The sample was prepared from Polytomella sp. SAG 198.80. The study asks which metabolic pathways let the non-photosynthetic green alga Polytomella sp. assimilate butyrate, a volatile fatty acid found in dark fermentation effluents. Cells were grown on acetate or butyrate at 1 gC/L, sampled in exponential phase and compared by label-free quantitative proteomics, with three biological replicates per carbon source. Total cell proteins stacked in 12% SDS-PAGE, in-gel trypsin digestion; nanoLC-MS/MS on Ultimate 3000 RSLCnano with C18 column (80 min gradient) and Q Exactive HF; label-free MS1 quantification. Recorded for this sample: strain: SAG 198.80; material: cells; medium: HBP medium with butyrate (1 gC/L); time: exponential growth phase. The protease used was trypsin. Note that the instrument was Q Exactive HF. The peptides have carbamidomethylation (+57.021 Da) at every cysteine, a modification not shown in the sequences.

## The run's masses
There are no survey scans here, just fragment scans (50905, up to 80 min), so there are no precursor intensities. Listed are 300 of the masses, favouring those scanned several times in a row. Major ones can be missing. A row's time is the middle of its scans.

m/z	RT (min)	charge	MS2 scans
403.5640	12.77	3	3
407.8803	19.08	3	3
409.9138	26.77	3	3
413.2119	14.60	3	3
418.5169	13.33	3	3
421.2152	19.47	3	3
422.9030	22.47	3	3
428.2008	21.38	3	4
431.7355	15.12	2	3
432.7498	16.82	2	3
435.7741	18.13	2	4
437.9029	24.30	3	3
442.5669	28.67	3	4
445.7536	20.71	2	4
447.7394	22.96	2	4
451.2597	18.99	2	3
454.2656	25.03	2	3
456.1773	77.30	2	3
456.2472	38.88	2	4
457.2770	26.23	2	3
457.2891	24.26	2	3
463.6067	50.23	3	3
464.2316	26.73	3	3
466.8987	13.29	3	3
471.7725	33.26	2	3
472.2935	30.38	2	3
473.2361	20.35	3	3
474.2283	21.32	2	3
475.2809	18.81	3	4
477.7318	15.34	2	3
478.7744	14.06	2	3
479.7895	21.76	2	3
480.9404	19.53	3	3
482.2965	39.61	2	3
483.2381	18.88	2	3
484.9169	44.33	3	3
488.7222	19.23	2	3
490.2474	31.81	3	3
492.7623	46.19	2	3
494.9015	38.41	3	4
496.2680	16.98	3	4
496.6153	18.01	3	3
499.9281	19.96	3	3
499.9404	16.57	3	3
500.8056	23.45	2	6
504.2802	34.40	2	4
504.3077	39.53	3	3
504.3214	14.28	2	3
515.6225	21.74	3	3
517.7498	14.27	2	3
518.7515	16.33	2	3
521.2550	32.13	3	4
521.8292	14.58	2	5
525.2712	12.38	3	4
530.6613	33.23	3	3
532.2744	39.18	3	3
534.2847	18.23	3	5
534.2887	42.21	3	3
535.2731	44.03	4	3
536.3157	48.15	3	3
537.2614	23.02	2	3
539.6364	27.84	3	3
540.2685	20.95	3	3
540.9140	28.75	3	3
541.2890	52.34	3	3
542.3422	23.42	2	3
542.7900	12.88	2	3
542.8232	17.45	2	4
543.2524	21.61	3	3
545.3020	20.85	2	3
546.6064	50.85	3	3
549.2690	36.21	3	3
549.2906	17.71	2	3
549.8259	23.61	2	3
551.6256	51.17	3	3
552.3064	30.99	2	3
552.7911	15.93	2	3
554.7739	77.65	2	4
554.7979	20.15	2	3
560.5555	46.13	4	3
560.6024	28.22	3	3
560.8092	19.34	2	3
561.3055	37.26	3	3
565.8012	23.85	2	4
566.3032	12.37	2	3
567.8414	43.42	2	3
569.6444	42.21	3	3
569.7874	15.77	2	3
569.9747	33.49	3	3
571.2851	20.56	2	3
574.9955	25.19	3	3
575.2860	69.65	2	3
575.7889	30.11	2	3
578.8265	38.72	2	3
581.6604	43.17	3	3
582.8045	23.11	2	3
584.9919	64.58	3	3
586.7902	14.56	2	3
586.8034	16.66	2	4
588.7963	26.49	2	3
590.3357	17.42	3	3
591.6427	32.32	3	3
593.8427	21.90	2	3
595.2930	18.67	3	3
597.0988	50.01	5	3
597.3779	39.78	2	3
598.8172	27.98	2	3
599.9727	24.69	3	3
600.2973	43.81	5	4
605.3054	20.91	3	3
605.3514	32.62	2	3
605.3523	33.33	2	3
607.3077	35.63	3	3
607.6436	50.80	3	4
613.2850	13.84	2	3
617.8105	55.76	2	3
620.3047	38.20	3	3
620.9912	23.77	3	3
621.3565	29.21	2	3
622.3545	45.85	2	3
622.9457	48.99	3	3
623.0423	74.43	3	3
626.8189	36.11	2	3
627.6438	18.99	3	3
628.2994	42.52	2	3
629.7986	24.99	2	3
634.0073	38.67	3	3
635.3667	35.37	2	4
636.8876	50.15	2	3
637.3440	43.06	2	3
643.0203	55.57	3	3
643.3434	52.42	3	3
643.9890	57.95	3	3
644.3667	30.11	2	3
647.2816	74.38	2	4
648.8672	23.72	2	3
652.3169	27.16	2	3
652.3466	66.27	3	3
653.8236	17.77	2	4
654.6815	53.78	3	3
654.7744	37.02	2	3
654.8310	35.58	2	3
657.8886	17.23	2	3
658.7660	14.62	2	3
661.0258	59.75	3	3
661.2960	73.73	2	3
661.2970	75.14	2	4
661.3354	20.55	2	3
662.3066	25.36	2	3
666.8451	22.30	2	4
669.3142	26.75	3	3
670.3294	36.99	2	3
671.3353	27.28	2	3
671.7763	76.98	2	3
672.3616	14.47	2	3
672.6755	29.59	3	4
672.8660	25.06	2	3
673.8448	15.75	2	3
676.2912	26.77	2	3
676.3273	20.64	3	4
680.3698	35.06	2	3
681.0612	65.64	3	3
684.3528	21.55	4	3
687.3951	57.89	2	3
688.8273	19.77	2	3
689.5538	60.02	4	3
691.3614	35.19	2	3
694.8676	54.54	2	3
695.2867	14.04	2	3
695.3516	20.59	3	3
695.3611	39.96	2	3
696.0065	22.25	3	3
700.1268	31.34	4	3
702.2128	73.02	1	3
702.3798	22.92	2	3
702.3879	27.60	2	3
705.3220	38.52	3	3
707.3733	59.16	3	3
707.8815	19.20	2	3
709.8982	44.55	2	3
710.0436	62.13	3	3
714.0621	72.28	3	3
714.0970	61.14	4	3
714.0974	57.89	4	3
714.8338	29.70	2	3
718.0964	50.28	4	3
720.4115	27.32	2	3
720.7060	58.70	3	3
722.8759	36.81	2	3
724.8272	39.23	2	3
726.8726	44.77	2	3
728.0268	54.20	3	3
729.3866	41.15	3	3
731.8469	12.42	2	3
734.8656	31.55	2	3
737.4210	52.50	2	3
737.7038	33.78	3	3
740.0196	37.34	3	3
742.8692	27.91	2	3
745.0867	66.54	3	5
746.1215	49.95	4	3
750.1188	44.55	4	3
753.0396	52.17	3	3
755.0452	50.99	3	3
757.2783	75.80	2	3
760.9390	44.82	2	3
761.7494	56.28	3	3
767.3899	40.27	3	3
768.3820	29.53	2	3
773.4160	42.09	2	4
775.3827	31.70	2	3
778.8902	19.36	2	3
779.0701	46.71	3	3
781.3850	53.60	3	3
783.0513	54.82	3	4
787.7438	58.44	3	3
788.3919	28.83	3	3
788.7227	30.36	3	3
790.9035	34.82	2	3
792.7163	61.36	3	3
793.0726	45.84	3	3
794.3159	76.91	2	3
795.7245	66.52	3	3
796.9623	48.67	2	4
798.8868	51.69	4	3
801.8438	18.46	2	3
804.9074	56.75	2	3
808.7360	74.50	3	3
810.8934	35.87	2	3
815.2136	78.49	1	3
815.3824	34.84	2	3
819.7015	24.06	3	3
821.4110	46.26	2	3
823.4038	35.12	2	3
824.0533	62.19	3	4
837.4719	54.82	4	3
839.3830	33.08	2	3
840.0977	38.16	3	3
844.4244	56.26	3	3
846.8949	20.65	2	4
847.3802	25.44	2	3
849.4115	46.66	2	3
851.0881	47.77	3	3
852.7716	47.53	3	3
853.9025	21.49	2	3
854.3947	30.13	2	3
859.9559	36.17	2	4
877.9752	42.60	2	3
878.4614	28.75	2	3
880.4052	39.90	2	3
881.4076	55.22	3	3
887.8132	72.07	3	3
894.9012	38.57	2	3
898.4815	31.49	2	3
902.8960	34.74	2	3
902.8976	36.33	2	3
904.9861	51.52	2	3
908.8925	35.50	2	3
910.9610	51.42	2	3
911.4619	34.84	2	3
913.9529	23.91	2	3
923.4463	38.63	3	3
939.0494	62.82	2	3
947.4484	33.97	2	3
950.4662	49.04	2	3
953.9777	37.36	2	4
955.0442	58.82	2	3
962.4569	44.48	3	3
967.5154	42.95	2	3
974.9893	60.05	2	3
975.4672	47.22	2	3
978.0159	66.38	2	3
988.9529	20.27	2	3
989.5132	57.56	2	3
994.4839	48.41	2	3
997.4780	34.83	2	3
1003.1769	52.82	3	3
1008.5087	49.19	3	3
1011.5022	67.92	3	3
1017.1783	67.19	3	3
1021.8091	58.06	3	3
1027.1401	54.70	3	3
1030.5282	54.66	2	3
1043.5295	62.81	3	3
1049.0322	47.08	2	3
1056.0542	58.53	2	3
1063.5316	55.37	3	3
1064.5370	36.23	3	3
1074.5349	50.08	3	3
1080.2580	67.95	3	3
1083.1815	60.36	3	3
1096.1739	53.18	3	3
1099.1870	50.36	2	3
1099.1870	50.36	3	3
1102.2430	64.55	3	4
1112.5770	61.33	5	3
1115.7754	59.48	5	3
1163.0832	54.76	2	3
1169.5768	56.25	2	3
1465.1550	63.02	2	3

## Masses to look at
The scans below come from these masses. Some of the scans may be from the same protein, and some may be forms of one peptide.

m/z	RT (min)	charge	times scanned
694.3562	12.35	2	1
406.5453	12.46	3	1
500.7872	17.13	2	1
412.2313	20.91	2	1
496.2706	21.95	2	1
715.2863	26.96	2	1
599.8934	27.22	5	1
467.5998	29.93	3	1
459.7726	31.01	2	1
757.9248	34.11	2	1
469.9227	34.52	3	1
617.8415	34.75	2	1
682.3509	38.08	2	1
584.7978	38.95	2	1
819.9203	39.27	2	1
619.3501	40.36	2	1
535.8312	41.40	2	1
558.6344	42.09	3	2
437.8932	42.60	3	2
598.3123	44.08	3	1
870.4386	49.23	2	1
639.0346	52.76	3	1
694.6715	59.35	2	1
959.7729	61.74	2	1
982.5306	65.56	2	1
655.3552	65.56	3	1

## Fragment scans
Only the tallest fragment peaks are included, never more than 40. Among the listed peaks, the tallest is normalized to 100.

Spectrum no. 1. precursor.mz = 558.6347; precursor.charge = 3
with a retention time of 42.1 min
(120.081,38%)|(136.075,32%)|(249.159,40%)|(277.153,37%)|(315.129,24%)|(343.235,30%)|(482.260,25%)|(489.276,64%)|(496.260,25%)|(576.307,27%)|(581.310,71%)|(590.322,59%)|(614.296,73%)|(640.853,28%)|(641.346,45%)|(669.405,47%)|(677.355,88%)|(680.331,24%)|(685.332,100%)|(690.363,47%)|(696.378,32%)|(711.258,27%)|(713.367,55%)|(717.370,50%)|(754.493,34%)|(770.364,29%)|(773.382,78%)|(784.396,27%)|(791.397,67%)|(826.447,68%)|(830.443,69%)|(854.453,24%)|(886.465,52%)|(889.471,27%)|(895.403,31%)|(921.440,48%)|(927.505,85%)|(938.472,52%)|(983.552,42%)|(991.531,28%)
Peptide matches:
  YILNRGEIHNIDSK picked at isotope +2, 0.45
From: Sucrose phosphatase-like domain-containing protein (PPAR00522_LOCUS18702, A0A7S0YPN1, Polytomella parva), if the peptide is right
Explained peaks: 576.307 is y5; 713.367 is y6; 826.447 is y7; 277.153 is b2; 938.472 is y8-NH3; 249.159 is a2; 136.075 is immonium Y

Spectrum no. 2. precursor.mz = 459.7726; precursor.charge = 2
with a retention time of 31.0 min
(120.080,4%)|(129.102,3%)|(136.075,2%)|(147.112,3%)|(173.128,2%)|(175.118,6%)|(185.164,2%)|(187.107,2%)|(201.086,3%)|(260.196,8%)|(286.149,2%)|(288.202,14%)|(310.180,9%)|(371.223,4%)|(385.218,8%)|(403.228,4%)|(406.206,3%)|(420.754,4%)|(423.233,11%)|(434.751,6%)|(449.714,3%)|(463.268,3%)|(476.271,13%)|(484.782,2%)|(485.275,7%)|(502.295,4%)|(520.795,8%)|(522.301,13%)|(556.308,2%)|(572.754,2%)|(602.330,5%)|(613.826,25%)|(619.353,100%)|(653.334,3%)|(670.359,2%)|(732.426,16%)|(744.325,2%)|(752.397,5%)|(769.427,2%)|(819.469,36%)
Peptide matches:
  VSLPVTFR, 0.99
From: SAM-dependent MTase RsmB/NOP-type domain-containing protein (PPAR00522_LOCUS3653, A0A7S0URP6, Polytomella parva)
Explained peaks: 175.118 is y1; 423.233 is y3; 522.301 is y4; 619.353 is y5; 310.180 is y5^2; 819.469 is y7; 187.107 is b2; 406.206 is y3-NH3; 602.330 is y5-NH3; 120.080 is immonium F

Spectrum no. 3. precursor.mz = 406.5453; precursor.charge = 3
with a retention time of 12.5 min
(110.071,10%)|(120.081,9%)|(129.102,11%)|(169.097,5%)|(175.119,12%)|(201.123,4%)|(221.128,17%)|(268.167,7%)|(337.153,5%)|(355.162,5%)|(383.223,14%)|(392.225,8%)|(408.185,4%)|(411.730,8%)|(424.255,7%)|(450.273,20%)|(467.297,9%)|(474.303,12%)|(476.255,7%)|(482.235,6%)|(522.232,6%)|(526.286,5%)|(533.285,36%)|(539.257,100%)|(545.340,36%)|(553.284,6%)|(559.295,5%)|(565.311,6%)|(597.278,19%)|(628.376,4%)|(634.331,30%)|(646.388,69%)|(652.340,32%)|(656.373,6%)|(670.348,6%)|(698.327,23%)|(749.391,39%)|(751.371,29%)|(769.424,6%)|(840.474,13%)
Peptide matches:
  TFEGHTASVLR, 0.99
From: Guanine nucleotide-binding protein subunit beta-like protein (PPAR00522_LOCUS10094, A0A7S0YD85, Polytomella parva)
Explained peaks: 175.119 is y1; 474.303 is y4; 545.340 is y5; 646.388 is y6; 392.225 is y7^2; 840.474 is y8; 337.153 is b6^2; 628.376 is y6-H2O; 383.223 is y7-H2O^2; 411.730 is y8-H2O^2; 476.255 is y9-H2O^2; 221.128 is a2; 110.071 is immonium H; 120.081 is immonium F

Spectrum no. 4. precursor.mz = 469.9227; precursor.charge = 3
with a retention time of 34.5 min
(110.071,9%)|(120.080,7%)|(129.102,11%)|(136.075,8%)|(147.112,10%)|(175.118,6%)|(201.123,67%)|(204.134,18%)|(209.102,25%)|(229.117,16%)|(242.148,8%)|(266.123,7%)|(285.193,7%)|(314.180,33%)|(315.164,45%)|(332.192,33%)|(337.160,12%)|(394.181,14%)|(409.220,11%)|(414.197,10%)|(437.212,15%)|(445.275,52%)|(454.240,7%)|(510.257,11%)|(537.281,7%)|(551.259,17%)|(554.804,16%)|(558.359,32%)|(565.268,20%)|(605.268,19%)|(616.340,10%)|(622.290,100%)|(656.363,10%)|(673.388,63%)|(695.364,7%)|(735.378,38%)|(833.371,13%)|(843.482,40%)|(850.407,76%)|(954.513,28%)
Peptide matches:
  DLAHQGLDLIQGK, 0.99
From: T-complex protein 1 subunit alpha (PPAR00522_LOCUS1651, A0A7S0UNY5, Polytomella parva)
Explained peaks: 147.112 is y1; 204.134 is y2; 332.192 is y3; 445.275 is y4; 558.359 is y5; 673.388 is y6; 843.482 is y8; 554.804 is y10^2; 229.117 is b2; 437.212 is b4; 565.268 is b5; 622.290 is b6; 735.378 is b7; 850.407 is b8; 129.102 is y1-H2O; 314.180 is y3-H2O; 315.164 is y3-NH3; 656.363 is y6-NH3; 954.513 is y9-NH3; 605.268 is b6-NH3; 833.371 is b8-NH3; 201.123 is a2; 409.220 is a4; 209.102 is internal AH; 242.148 is internal IQ; 266.123 is internal HQ; 337.160 is internal AHQ; 394.181 is internal AHQG; 414.197 is internal QGLD; 110.071 is immonium H

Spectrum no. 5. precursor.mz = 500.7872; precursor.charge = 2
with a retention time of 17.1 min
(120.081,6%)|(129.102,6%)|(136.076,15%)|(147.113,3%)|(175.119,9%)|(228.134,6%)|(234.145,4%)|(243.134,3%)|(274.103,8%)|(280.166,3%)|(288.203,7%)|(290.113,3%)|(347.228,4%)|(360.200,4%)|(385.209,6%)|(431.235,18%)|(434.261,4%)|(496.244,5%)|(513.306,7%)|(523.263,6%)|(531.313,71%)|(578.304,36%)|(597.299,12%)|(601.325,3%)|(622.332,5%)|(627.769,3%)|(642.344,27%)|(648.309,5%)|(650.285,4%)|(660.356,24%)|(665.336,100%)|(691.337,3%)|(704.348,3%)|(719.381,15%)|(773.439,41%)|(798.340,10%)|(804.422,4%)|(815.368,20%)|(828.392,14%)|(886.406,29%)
Peptide matches:
  AGVLEPSLSK, 0.99
From: T-complex protein 1 subunit alpha (PPAR00522_LOCUS1651, A0A7S0UNY5, Polytomella parva)
Explained peaks: 147.113 is y1; 234.145 is y2; 347.228 is y3; 434.261 is y4; 531.313 is y5; 660.356 is y6; 773.439 is y7; 228.134 is b3; 129.102 is y1-H2O; 513.306 is y5-H2O; 642.344 is y6-H2O; 385.209 is internal PSLS

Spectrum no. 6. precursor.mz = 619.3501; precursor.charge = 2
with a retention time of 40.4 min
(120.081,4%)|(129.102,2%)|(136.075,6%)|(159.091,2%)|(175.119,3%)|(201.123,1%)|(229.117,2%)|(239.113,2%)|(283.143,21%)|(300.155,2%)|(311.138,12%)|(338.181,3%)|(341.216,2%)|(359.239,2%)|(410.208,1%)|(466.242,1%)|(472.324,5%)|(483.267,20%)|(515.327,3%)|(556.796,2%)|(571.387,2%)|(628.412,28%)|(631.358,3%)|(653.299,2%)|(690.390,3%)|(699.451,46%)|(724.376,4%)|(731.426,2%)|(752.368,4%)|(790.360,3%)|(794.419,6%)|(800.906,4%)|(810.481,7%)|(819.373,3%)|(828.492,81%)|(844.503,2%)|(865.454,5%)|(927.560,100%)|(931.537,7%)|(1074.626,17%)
Peptide matches:
  YFVEAGVLAIR, 0.99
From: T-complex protein 1 subunit alpha (PPAR00522_LOCUS1651, A0A7S0UNY5, Polytomella parva)
Explained peaks: 175.119 is y1; 359.239 is y3; 472.324 is y4; 571.387 is y5; 628.412 is y6; 699.451 is y7; 828.492 is y8; 927.560 is y9; 1074.626 is y10; 311.138 is b2; 410.208 is b3; 810.481 is y8-H2O; 283.143 is a2; 201.123 is internal VE-CO; 229.117 is internal VE; 300.155 is internal VEA; 341.216 is internal AGVL; 120.081 is immonium F; 136.075 is immonium Y

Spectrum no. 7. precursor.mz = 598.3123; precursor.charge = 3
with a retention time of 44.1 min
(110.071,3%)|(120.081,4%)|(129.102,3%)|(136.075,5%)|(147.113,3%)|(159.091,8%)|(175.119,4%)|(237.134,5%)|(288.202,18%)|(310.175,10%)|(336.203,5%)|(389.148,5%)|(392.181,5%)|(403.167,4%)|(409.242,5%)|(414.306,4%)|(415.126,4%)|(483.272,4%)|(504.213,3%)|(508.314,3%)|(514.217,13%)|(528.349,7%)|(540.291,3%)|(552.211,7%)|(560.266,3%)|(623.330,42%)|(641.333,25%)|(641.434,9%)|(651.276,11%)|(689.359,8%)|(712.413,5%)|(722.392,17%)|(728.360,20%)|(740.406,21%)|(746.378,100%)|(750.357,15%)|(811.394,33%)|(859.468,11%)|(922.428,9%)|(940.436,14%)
Peptide matches:
  HVVFGTVLEGMDVVYK, 0.99
From: Peptidyl-prolyl cis-trans isomerase (PPAR00522_LOCUS21053, A0A7S0VMG7, Polytomella parva)
Explained peaks: 147.113 is y1; 310.175 is y2; 409.242 is y3; 508.314 is y4; 623.330 is y5; 811.394 is y7; 940.436 is y8; 237.134 is b2; 336.203 is b3; 483.272 is b4; 540.291 is b5; 641.333 is b6; 740.406 is b7; 129.102 is y1-H2O; 922.428 is y8-H2O; 722.392 is b7-H2O; 712.413 is a7; 403.167 is internal GMDV; 110.071 is immonium H; 120.081 is immonium F; 136.075 is immonium Y

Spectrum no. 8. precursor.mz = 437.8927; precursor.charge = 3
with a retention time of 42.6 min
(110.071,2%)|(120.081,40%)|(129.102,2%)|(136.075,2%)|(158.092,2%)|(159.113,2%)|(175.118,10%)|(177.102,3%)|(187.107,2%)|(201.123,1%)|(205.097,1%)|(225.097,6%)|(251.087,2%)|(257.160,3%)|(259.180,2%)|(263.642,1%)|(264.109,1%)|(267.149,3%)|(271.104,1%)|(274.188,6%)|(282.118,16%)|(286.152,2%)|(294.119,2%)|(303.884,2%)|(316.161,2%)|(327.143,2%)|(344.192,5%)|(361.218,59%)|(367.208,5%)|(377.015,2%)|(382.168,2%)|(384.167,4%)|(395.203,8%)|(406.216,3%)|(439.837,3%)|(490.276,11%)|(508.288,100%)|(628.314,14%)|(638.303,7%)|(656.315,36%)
Peptide matches:
  SHGLFGGFFSVR picked at isotope +1, 0.99
From: OPA3-like protein (PPAR00522_LOCUS14984, A0A7S0YP67, Polytomella parva)
Explained peaks: 175.118 is y1; 274.188 is y2; 361.218 is y3; 508.288 is y4; 225.097 is b2; 282.118 is b3; 395.203 is b4; 656.315 is b7; 158.092 is y1-NH3; 257.160 is y2-NH3; 344.192 is y3-NH3; 490.276 is y4-H2O; 264.109 is b3-H2O; 638.303 is b7-H2O; 367.208 is a4; 628.314 is a7; 159.113 is internal SV-CO; 177.102 is internal FG-CO; 187.107 is internal SV; 205.097 is internal FG; 110.071 is immonium H; 120.081 is immonium F

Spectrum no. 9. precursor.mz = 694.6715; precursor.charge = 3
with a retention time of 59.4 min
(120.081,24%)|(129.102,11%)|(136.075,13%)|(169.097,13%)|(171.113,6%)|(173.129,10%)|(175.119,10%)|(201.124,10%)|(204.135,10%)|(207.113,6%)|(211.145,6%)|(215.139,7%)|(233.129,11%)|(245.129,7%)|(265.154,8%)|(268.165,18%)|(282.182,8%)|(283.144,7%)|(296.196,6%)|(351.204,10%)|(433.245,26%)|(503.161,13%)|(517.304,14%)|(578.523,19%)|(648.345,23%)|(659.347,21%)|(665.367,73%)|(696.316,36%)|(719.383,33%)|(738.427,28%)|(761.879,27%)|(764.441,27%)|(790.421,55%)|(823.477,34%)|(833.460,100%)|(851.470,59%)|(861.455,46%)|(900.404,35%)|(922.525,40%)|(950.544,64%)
Peptide matches: unknown

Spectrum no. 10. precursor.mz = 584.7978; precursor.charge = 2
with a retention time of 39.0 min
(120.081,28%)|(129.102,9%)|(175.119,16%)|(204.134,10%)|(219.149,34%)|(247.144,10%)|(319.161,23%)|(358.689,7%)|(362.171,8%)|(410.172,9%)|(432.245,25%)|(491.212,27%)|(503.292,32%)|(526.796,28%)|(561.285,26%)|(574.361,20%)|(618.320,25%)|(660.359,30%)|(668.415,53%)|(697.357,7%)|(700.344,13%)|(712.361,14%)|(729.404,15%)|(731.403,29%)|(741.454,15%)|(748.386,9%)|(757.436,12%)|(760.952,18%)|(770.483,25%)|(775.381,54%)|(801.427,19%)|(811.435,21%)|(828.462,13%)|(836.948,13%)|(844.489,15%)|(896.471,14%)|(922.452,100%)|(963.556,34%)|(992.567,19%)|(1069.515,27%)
Peptide matches:
  VFFDVEIDGK, 0.99
From: Peptidyl-prolyl cis-trans isomerase (PPAR00522_LOCUS21053, A0A7S0VMG7, Polytomella parva)
Explained peaks: 204.134 is y2; 319.161 is y3; 432.245 is y4; 561.285 is y5; 660.359 is y6; 775.381 is y7; 922.452 is y8; 1069.515 is y9; 247.144 is b2; 129.102 is y1-H2O; 219.149 is a2; 362.171 is internal FDV; 410.172 is internal FFD; 491.212 is internal FDVE; 120.081 is immonium F

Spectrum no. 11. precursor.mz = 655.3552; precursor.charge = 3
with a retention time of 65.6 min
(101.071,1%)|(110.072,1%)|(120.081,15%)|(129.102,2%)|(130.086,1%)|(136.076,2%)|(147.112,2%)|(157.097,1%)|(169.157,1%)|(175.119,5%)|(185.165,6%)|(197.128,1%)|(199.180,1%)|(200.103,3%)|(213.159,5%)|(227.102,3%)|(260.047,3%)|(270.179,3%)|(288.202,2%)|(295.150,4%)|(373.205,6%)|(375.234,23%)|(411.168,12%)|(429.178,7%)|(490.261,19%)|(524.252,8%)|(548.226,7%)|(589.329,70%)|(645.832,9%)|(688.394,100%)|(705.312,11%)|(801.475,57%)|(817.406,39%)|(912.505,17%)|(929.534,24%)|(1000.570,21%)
Peptide matches:
  IVGVEGDFFAQLVVDSIR, 0.99
From: T-complex protein 1 subunit alpha (PPAR00522_LOCUS1651, A0A7S0UNY5, Polytomella parva)
Explained peaks: 175.119 is y1; 288.202 is y2; 375.234 is y3; 490.261 is y4; 589.329 is y5; 688.394 is y6; 801.475 is y7; 929.534 is y8; 1000.570 is y9; 213.159 is b2; 270.179 is b3; 817.406 is b8; 912.505 is y8-NH3; 185.165 is a2; 129.102 is internal VG-CO; 157.097 is internal VG; 200.103 is internal AQ; 101.071 is immonium Q; 120.081 is immonium F

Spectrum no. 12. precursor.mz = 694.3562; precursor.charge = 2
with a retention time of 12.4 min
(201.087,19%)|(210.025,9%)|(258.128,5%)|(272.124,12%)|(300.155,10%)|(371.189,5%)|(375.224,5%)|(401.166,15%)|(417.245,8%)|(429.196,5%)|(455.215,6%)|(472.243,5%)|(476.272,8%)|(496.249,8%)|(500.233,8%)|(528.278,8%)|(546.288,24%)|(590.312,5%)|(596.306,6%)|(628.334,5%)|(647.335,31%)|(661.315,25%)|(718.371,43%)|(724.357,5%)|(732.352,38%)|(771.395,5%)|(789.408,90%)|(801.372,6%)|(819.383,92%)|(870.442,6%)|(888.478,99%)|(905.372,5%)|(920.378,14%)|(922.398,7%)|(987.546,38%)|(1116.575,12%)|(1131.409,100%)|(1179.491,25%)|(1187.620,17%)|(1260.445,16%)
Peptide matches:
  AEVAEAALESAAQK, 0.55
From: Uncharacterized protein (PPAR00522_LOCUS13884, A0A7S0V6N5, Polytomella parva), if the peptide is right
Explained peaks: 417.245 is y4; 888.478 is y9; 1187.620 is y12; 201.087 is b2; 300.155 is b3; 371.189 is b4; 500.233 is b5; 472.243 is a5

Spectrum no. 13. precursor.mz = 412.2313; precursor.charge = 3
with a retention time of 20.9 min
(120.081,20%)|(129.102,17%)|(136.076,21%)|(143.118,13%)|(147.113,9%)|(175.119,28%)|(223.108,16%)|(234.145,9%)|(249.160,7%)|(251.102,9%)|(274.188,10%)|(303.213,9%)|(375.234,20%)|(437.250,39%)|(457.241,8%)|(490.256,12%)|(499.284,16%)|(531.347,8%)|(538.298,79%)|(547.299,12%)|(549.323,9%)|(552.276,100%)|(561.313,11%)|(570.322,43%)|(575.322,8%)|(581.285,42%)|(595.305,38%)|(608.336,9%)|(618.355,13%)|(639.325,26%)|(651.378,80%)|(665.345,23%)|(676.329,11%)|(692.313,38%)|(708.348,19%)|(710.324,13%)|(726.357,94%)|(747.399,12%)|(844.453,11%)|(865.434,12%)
Peptide matches:
  AGKLEALDYVR, 0.99
From: Sucrose phosphatase-like domain-containing protein (PPAR00522_LOCUS18702, A0A7S0YPN1, Polytomella parva)
Explained peaks: 175.119 is y1; 274.188 is y2; 437.250 is y3; 552.276 is y4; 865.434 is y7; 499.284 is b5; 570.322 is b6; 120.081 is b3-H2O^2; 136.076 is immonium Y

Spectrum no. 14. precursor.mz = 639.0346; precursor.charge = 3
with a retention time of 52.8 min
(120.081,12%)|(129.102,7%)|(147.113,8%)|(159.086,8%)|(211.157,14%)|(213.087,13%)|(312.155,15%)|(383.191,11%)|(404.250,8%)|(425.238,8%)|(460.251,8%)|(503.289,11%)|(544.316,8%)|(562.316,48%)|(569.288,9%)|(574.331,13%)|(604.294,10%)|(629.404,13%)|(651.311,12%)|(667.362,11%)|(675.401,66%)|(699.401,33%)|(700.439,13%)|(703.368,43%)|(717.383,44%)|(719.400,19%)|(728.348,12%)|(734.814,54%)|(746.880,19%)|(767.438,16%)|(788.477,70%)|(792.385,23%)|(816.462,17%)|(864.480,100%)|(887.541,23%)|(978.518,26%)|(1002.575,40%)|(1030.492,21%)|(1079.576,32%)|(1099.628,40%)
Peptide matches:
  EKAGFLAVPDVIISAVGTK, 0.99
From: Sucrose phosphatase-like domain-containing protein (PPAR00522_LOCUS18702, A0A7S0YPN1, Polytomella parva)
Explained peaks: 147.113 is y1; 404.250 is y4; 562.316 is y6; 675.401 is y7; 788.477 is y8; 887.541 is y9; 1002.575 is y10; 1099.628 is y11; 717.383 is b7; 816.462 is b8; 129.102 is y1-H2O; 544.316 is y6-H2O; 312.155 is b3-NH3; 213.087 is internal PD; 383.191 is internal AVPD; 425.238 is internal PDVI; 120.081 is immonium F

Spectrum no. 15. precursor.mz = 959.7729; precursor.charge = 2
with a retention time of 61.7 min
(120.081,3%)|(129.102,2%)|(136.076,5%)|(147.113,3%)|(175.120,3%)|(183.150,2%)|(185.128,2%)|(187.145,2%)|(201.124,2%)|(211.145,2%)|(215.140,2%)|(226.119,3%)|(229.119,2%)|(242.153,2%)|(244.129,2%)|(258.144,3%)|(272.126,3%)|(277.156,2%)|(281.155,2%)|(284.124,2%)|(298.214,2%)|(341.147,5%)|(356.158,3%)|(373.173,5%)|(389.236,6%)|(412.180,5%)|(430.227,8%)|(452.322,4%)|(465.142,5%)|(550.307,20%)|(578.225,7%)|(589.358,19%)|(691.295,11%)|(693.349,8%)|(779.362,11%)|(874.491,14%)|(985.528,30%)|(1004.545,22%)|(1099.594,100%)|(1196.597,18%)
Peptide matches: no confident match

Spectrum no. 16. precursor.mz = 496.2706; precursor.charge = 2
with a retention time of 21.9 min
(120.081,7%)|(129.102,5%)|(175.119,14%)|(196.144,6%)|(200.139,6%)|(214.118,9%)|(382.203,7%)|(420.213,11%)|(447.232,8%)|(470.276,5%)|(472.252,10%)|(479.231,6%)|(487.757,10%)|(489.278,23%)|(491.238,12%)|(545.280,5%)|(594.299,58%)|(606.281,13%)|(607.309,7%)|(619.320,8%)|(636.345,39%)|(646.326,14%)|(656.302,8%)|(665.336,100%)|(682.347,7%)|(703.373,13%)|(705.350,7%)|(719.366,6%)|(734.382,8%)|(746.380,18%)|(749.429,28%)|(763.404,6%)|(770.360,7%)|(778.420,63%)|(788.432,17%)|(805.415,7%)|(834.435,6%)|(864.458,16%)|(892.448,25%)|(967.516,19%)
Peptide matches:
  GGVLAFNTGR, 0.99
From: Sucrose phosphatase-like domain-containing protein (PPAR00522_LOCUS18702, A0A7S0YPN1, Polytomella parva)
Explained peaks: 175.119 is y1; 447.232 is y4; 594.299 is y5; 665.336 is y6; 778.420 is y7; 214.118 is b3; 487.757 is p-NH3^2; 120.081 is immonium F
Probable co-eluting peptide: QDLFNTVR/2 at m/z 496.76, with 489.278 is y4; 636.345 is y5; 749.429 is y6; 864.458 is y7

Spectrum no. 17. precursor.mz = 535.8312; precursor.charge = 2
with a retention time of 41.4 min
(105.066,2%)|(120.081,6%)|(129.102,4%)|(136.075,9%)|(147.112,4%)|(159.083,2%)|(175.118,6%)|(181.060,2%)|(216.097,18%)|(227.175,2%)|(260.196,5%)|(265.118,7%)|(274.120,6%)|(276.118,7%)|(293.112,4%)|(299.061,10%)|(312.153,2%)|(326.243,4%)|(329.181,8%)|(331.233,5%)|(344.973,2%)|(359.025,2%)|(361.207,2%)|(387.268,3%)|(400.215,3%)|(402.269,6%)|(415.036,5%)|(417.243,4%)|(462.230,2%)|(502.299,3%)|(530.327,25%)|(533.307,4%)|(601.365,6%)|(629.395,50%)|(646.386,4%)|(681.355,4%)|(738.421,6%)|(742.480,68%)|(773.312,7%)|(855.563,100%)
Peptide matches:
  SQLLVLLER, 0.99
From: CBS domain-containing protein (PPAR00522_LOCUS2485, A0A7S0ULL4, Polytomella parva)
Explained peaks: 175.118 is y1; 417.243 is y3; 530.327 is y4; 629.395 is y5; 742.480 is y6; 855.563 is y7; 216.097 is b2; 329.181 is b3; 400.215 is y3-NH3; 312.153 is b3-NH3; 227.175 is internal LL; 326.243 is internal LLV

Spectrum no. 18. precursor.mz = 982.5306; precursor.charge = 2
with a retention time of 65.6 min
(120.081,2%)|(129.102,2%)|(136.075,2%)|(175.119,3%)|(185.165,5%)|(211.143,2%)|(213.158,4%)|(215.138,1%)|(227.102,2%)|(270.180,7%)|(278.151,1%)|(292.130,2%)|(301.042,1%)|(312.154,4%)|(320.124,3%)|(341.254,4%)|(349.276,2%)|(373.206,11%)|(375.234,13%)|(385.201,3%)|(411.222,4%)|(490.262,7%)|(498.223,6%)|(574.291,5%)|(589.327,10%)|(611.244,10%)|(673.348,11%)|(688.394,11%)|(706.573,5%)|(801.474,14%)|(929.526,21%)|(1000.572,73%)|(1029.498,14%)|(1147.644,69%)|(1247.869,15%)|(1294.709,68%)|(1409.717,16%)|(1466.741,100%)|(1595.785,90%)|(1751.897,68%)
The same neutral mass as scan 11, in a different charge state and at about the same time. Recurring here: that scan's y1, y3, y4, y5, y6, y7, y8 and y9.
Peptide matches:
  IVGVEGDFFAQLVVDSIR, 0.99
From: T-complex protein 1 subunit alpha (PPAR00522_LOCUS1651, A0A7S0UNY5, Polytomella parva)
Explained peaks: 175.119 is y1; 375.234 is y3; 490.262 is y4; 589.327 is y5; 688.394 is y6; 801.474 is y7; 929.526 is y8; 1000.572 is y9; 1147.644 is y10; 1294.709 is y11; 1409.717 is y12; 1466.741 is y13; 1595.785 is y14; 1751.897 is y16; 213.158 is b2; 270.180 is b3; 185.165 is a2; 320.124 is internal GDF; 120.081 is immonium F

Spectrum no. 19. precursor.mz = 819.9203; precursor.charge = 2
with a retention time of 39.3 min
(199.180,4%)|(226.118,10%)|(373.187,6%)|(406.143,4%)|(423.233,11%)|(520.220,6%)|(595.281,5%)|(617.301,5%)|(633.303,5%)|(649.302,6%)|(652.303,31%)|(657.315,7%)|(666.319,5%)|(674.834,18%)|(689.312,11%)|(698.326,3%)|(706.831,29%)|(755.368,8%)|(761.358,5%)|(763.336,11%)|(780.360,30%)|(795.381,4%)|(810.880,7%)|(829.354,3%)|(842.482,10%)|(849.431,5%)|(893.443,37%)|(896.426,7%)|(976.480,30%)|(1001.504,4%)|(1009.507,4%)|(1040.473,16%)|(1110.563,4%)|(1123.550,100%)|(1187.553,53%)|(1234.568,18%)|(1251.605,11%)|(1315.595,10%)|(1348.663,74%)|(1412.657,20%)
Peptide matches:
  IIPQFM[Oxidation]LQGGDFTR, 0.99
From: Peptidyl-prolyl cis-trans isomerase (PPAR00522_LOCUS21053, A0A7S0VMG7, Polytomella parva)
Explained peaks: 423.233 is y3; 595.281 is y5; 652.303 is y6; 780.360 is y7; 893.443 is y8; 1040.473 is y9; 1187.553 is y10; 1315.595 is y11; 1412.657 is y12; 706.831 is y12^2; 763.336 is y7-NH3; 976.480 is y9-CH4SO; 1123.550 is y10-CH4SO; 1251.605 is y11-CH4SO; 649.302 is y11-H2O^2; 1348.663 is y12-CH4SO; 674.834 is y12-CH4SO^2; 199.180 is a2; 226.118 is internal PQ; 373.187 is internal PQF; 520.220 is internal PQFM[Oxidation]; 633.303 is internal PQFM[Oxidation]L; 761.358 is internal PQFM[Oxidation]LQ

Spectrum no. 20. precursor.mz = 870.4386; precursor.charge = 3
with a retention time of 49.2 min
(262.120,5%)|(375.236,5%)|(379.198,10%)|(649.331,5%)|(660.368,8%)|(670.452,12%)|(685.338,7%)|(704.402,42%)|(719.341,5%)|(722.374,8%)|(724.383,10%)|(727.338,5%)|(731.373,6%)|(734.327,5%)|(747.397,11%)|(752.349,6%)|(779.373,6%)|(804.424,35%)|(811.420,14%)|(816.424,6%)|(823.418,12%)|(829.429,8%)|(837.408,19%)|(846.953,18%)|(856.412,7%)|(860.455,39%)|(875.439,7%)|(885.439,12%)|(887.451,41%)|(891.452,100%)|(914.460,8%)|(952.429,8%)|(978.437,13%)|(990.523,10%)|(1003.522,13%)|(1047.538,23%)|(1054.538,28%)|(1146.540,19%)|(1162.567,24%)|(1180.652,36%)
Peptide matches:
  YVSATTEPLDSLGLDGVSGSGLDLSR, 0.90
From: CBS domain-containing protein (PPAR00522_LOCUS2485, A0A7S0ULL4, Polytomella parva)
Explained peaks: 375.236 is y3; 660.368 is y6; 747.397 is y7; 804.424 is y8; 891.452 is y9; 990.523 is y10; 1047.538 is y11; 1162.567 is y12; 752.349 is b7; 734.327 is b7-H2O; 1146.540 is b11-H2O

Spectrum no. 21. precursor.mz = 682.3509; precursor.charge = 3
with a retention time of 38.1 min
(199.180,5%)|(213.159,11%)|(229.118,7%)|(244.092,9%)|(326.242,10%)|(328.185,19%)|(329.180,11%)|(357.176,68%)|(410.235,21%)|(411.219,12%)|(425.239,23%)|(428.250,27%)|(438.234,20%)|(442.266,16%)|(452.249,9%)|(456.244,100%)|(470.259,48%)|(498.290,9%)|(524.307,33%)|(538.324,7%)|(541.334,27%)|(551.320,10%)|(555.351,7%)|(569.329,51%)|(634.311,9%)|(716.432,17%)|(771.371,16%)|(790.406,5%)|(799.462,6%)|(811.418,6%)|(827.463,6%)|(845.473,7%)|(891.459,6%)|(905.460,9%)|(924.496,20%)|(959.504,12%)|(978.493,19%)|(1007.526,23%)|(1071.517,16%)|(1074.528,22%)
Peptide matches:
  ELAISTENIDNESLLNAAK, 0.60
From: T-complex protein 1 subunit alpha (PPAR00522_LOCUS1651, A0A7S0UNY5, Polytomella parva), if the peptide is right
Explained peaks: 716.432 is y7; 845.473 is y8; 959.504 is y9; 1074.528 is y10; 827.463 is y8-H2O

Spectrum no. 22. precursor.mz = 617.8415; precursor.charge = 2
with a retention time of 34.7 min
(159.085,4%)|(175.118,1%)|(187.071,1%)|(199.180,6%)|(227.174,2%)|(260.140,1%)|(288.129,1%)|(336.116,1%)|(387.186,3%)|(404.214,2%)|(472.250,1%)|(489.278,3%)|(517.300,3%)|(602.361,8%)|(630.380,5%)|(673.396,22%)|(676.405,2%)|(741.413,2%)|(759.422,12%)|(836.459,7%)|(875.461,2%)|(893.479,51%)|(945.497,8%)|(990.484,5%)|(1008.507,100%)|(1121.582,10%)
Peptide matches:
  LLDGYALNLSR, 0.99
From: T-complex protein 1 subunit alpha (PPAR00522_LOCUS1651, A0A7S0UNY5, Polytomella parva)
Explained peaks: 175.118 is y1; 489.278 is y4; 602.361 is y5; 673.396 is y6; 836.459 is y7; 893.479 is y8; 1008.507 is y9; 1121.582 is y10; 227.174 is b2; 472.250 is y4-NH3; 875.461 is y8-H2O; 199.180 is a2; 336.116 is internal DGY

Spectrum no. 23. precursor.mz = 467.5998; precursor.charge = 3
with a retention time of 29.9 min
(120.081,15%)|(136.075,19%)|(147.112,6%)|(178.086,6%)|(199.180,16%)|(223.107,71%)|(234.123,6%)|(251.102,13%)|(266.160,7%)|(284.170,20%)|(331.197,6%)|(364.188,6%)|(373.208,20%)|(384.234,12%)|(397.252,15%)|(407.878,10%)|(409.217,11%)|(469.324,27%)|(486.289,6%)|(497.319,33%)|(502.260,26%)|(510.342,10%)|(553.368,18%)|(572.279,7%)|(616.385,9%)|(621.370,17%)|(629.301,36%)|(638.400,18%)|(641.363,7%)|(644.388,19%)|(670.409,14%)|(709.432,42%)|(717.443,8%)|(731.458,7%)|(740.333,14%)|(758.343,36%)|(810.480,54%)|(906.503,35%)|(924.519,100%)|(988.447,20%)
Peptide matches:
  SYIINTAQLLHK, 0.99
From: OPA3-like protein (PPAR00522_LOCUS14984, A0A7S0YP67, Polytomella parva)
Explained peaks: 147.112 is y1; 284.170 is y2; 397.252 is y3; 510.342 is y4; 638.400 is y5; 709.432 is y6; 810.480 is y7; 924.519 is y8; 384.234 is y10^3; 251.102 is b2; 364.188 is b3; 266.160 is y2-H2O; 621.370 is y5-NH3; 906.503 is y8-H2O; 223.107 is a2; 136.075 is immonium Y

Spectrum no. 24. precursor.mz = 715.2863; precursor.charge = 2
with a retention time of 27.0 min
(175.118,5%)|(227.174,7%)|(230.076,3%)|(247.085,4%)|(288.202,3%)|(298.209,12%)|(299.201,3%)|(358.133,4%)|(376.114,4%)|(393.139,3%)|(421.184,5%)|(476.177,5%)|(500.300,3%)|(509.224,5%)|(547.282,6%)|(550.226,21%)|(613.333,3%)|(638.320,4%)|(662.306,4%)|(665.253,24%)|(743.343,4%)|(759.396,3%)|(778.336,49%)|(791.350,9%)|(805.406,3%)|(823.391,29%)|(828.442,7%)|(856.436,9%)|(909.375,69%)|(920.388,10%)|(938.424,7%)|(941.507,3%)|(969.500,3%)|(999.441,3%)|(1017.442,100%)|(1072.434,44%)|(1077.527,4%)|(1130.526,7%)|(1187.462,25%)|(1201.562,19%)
Peptide matches:
  GANDYMLDEMDR, 0.99
From: T-complex protein 1 subunit alpha (PPAR00522_LOCUS1651, A0A7S0UNY5, Polytomella parva)
Explained peaks: 175.118 is y1; 421.184 is y3; 550.226 is y4; 665.253 is y5; 778.336 is y6; 909.375 is y7; 1072.434 is y8; 1187.462 is y9; 358.133 is b4; 230.076 is internal ND; 376.114 is internal DEM; 393.139 is internal NDY

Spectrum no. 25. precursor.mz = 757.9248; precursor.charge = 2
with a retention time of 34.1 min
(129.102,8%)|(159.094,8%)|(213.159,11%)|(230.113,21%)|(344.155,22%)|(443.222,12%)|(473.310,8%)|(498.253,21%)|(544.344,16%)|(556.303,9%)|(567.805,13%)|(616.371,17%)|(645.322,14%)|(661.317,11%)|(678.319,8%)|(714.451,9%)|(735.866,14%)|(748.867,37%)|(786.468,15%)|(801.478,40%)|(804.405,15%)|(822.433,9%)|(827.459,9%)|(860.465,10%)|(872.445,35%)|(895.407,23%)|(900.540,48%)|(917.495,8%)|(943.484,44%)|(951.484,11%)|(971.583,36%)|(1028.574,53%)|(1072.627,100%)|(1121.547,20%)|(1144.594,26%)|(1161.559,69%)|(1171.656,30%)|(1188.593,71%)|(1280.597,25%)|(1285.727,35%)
Peptide matches:
  TQNVTAVSAVANIVK, 0.90
From: T-complex protein 1 subunit alpha (PPAR00522_LOCUS1651, A0A7S0UNY5, Polytomella parva)
Explained peaks: 473.310 is y4; 544.344 is y5; 714.451 is y7; 801.478 is y8; 900.540 is y9; 971.583 is y10; 1072.627 is y11; 1285.727 is y13; 230.113 is b2; 344.155 is b3; 443.222 is b4; 872.445 is b9; 129.102 is y1-H2O

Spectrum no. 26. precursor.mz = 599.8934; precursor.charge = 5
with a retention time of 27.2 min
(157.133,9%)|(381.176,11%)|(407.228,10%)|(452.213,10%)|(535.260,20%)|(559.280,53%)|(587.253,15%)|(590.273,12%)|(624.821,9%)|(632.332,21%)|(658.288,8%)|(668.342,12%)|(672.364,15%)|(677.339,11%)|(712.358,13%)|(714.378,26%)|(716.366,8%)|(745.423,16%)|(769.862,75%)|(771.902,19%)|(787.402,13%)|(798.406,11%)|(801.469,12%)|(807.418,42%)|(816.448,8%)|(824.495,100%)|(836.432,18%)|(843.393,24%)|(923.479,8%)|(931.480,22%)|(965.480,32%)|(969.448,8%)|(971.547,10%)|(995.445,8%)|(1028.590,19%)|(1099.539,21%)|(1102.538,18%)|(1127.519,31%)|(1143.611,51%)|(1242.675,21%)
Peptide matches:
  SAHYQAQNDATGESKDLAHQGLDLIQGK, 0.60
From: T-complex protein 1 subunit alpha (PPAR00522_LOCUS1651, A0A7S0UNY5, Polytomella parva), if the peptide is right
Explained peaks: 971.547 is y9; 587.253 is b5; 658.288 is b6

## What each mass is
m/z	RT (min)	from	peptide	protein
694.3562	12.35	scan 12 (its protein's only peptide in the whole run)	AEVAEAALESAAQK (uncertain)	Uncharacterized protein (A0A7S0V6N5), if the peptide is right (rests on one peptide)
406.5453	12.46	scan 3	TFEGHTASVLR	Guanine nucleotide-binding protein subunit beta-like protein (A0A7S0YD85)
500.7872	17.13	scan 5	AGVLEPSLSK	T-complex protein 1 subunit alpha (A0A7S0UNY5)
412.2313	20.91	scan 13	AGKLEALDYVR	Sucrose phosphatase-like domain-containing protein (A0A7S0YPN1)
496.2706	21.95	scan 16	GGVLAFNTGR	Sucrose phosphatase-like domain-containing protein (A0A7S0YPN1)
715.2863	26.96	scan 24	GANDYMLDEMDR	T-complex protein 1 subunit alpha (A0A7S0UNY5)
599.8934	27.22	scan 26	SAHYQAQNDATGESKDLAHQGLDLIQGK (uncertain)	T-complex protein 1 subunit alpha (A0A7S0UNY5), if the peptide is right
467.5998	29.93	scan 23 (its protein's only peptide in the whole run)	SYIINTAQLLHK	OPA3-like protein (A0A7S0YP67) (rests on one peptide)
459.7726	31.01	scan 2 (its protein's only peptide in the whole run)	VSLPVTFR	SAM-dependent MTase RsmB/NOP-type domain-containing protein (A0A7S0URP6) (rests on one peptide)
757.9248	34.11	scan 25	TQNVTAVSAVANIVK	T-complex protein 1 subunit alpha (A0A7S0UNY5)
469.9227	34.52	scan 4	DLAHQGLDLIQGK	T-complex protein 1 subunit alpha (A0A7S0UNY5)
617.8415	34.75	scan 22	LLDGYALNLSR	T-complex protein 1 subunit alpha (A0A7S0UNY5)
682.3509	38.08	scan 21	ELAISTENIDNESLLNAAK (uncertain)	T-complex protein 1 subunit alpha (A0A7S0UNY5), if the peptide is right
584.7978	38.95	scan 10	VFFDVEIDGK	Peptidyl-prolyl cis-trans isomerase (A0A7S0VMG7)
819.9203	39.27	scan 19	IIPQFM[Oxidation]LQGGDFTR	Peptidyl-prolyl cis-trans isomerase (A0A7S0VMG7)
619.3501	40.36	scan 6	YFVEAGVLAIR	T-complex protein 1 subunit alpha (A0A7S0UNY5)
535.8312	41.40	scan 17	SQLLVLLER	CBS domain-containing protein (A0A7S0ULL4)
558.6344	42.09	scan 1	YILNRGEIHNIDSK picked at isotope +2 (only a guess)	Sucrose phosphatase-like domain-containing protein (A0A7S0YPN1), if the peptide is right
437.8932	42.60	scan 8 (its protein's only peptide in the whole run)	SHGLFGGFFSVR picked at isotope +1	OPA3-like protein (A0A7S0YP67) (rests on one peptide)
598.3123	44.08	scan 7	HVVFGTVLEGMDVVYK	Peptidyl-prolyl cis-trans isomerase (A0A7S0VMG7)
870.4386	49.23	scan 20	YVSATTEPLDSLGLDGVSGSGLDLSR	CBS domain-containing protein (A0A7S0ULL4)
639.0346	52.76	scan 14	EKAGFLAVPDVIISAVGTK	Sucrose phosphatase-like domain-containing protein (A0A7S0YPN1)
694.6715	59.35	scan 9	unlabelled	-
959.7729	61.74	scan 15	unlabelled	-
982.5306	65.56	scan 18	IVGVEGDFFAQLVVDSIR	T-complex protein 1 subunit alpha (A0A7S0UNY5)
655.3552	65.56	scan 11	IVGVEGDFFAQLVVDSIR	T-complex protein 1 subunit alpha (A0A7S0UNY5)

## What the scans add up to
- Scans 4, 5, 6, 11, 18, 22, 24 and 25: 7 peptides of T-complex protein 1 subunit alpha (PPAR00522_LOCUS1651, A0A7S0UNY5, Polytomella parva). These scans cover residues 25-39, 166-183, 217-227, 306-316, 386-397, 491-503 and 510-519 of its 550 residues. Scans 21 and 26 may belong here too.
- Scans 7, 10 and 19: 3 peptides of Peptidyl-prolyl cis-trans isomerase (PPAR00522_LOCUS21053, A0A7S0VMG7, Polytomella parva). These scans cover residues 37-46, 94-107 and 164-179 of its 204 residues.
- Scans 8 and 23: 2 peptides of OPA3-like protein (PPAR00522_LOCUS14984, A0A7S0YP67, Polytomella parva). These scans cover residues 35-46 and 176-187 of its 188 residues.
- Scans 13, 14 and 16: 3 peptides of Sucrose phosphatase-like domain-containing protein (PPAR00522_LOCUS18702, A0A7S0YPN1, Polytomella parva). These scans cover residues 289-298, 309-327 and 433-443 of its 534 residues. Scan 1 may belong here too.
- Scans 17 and 20: 2 peptides of CBS domain-containing protein (PPAR00522_LOCUS2485, A0A7S0ULL4, Polytomella parva). These scans cover residues 275-283 and 323-348 of its 487 residues.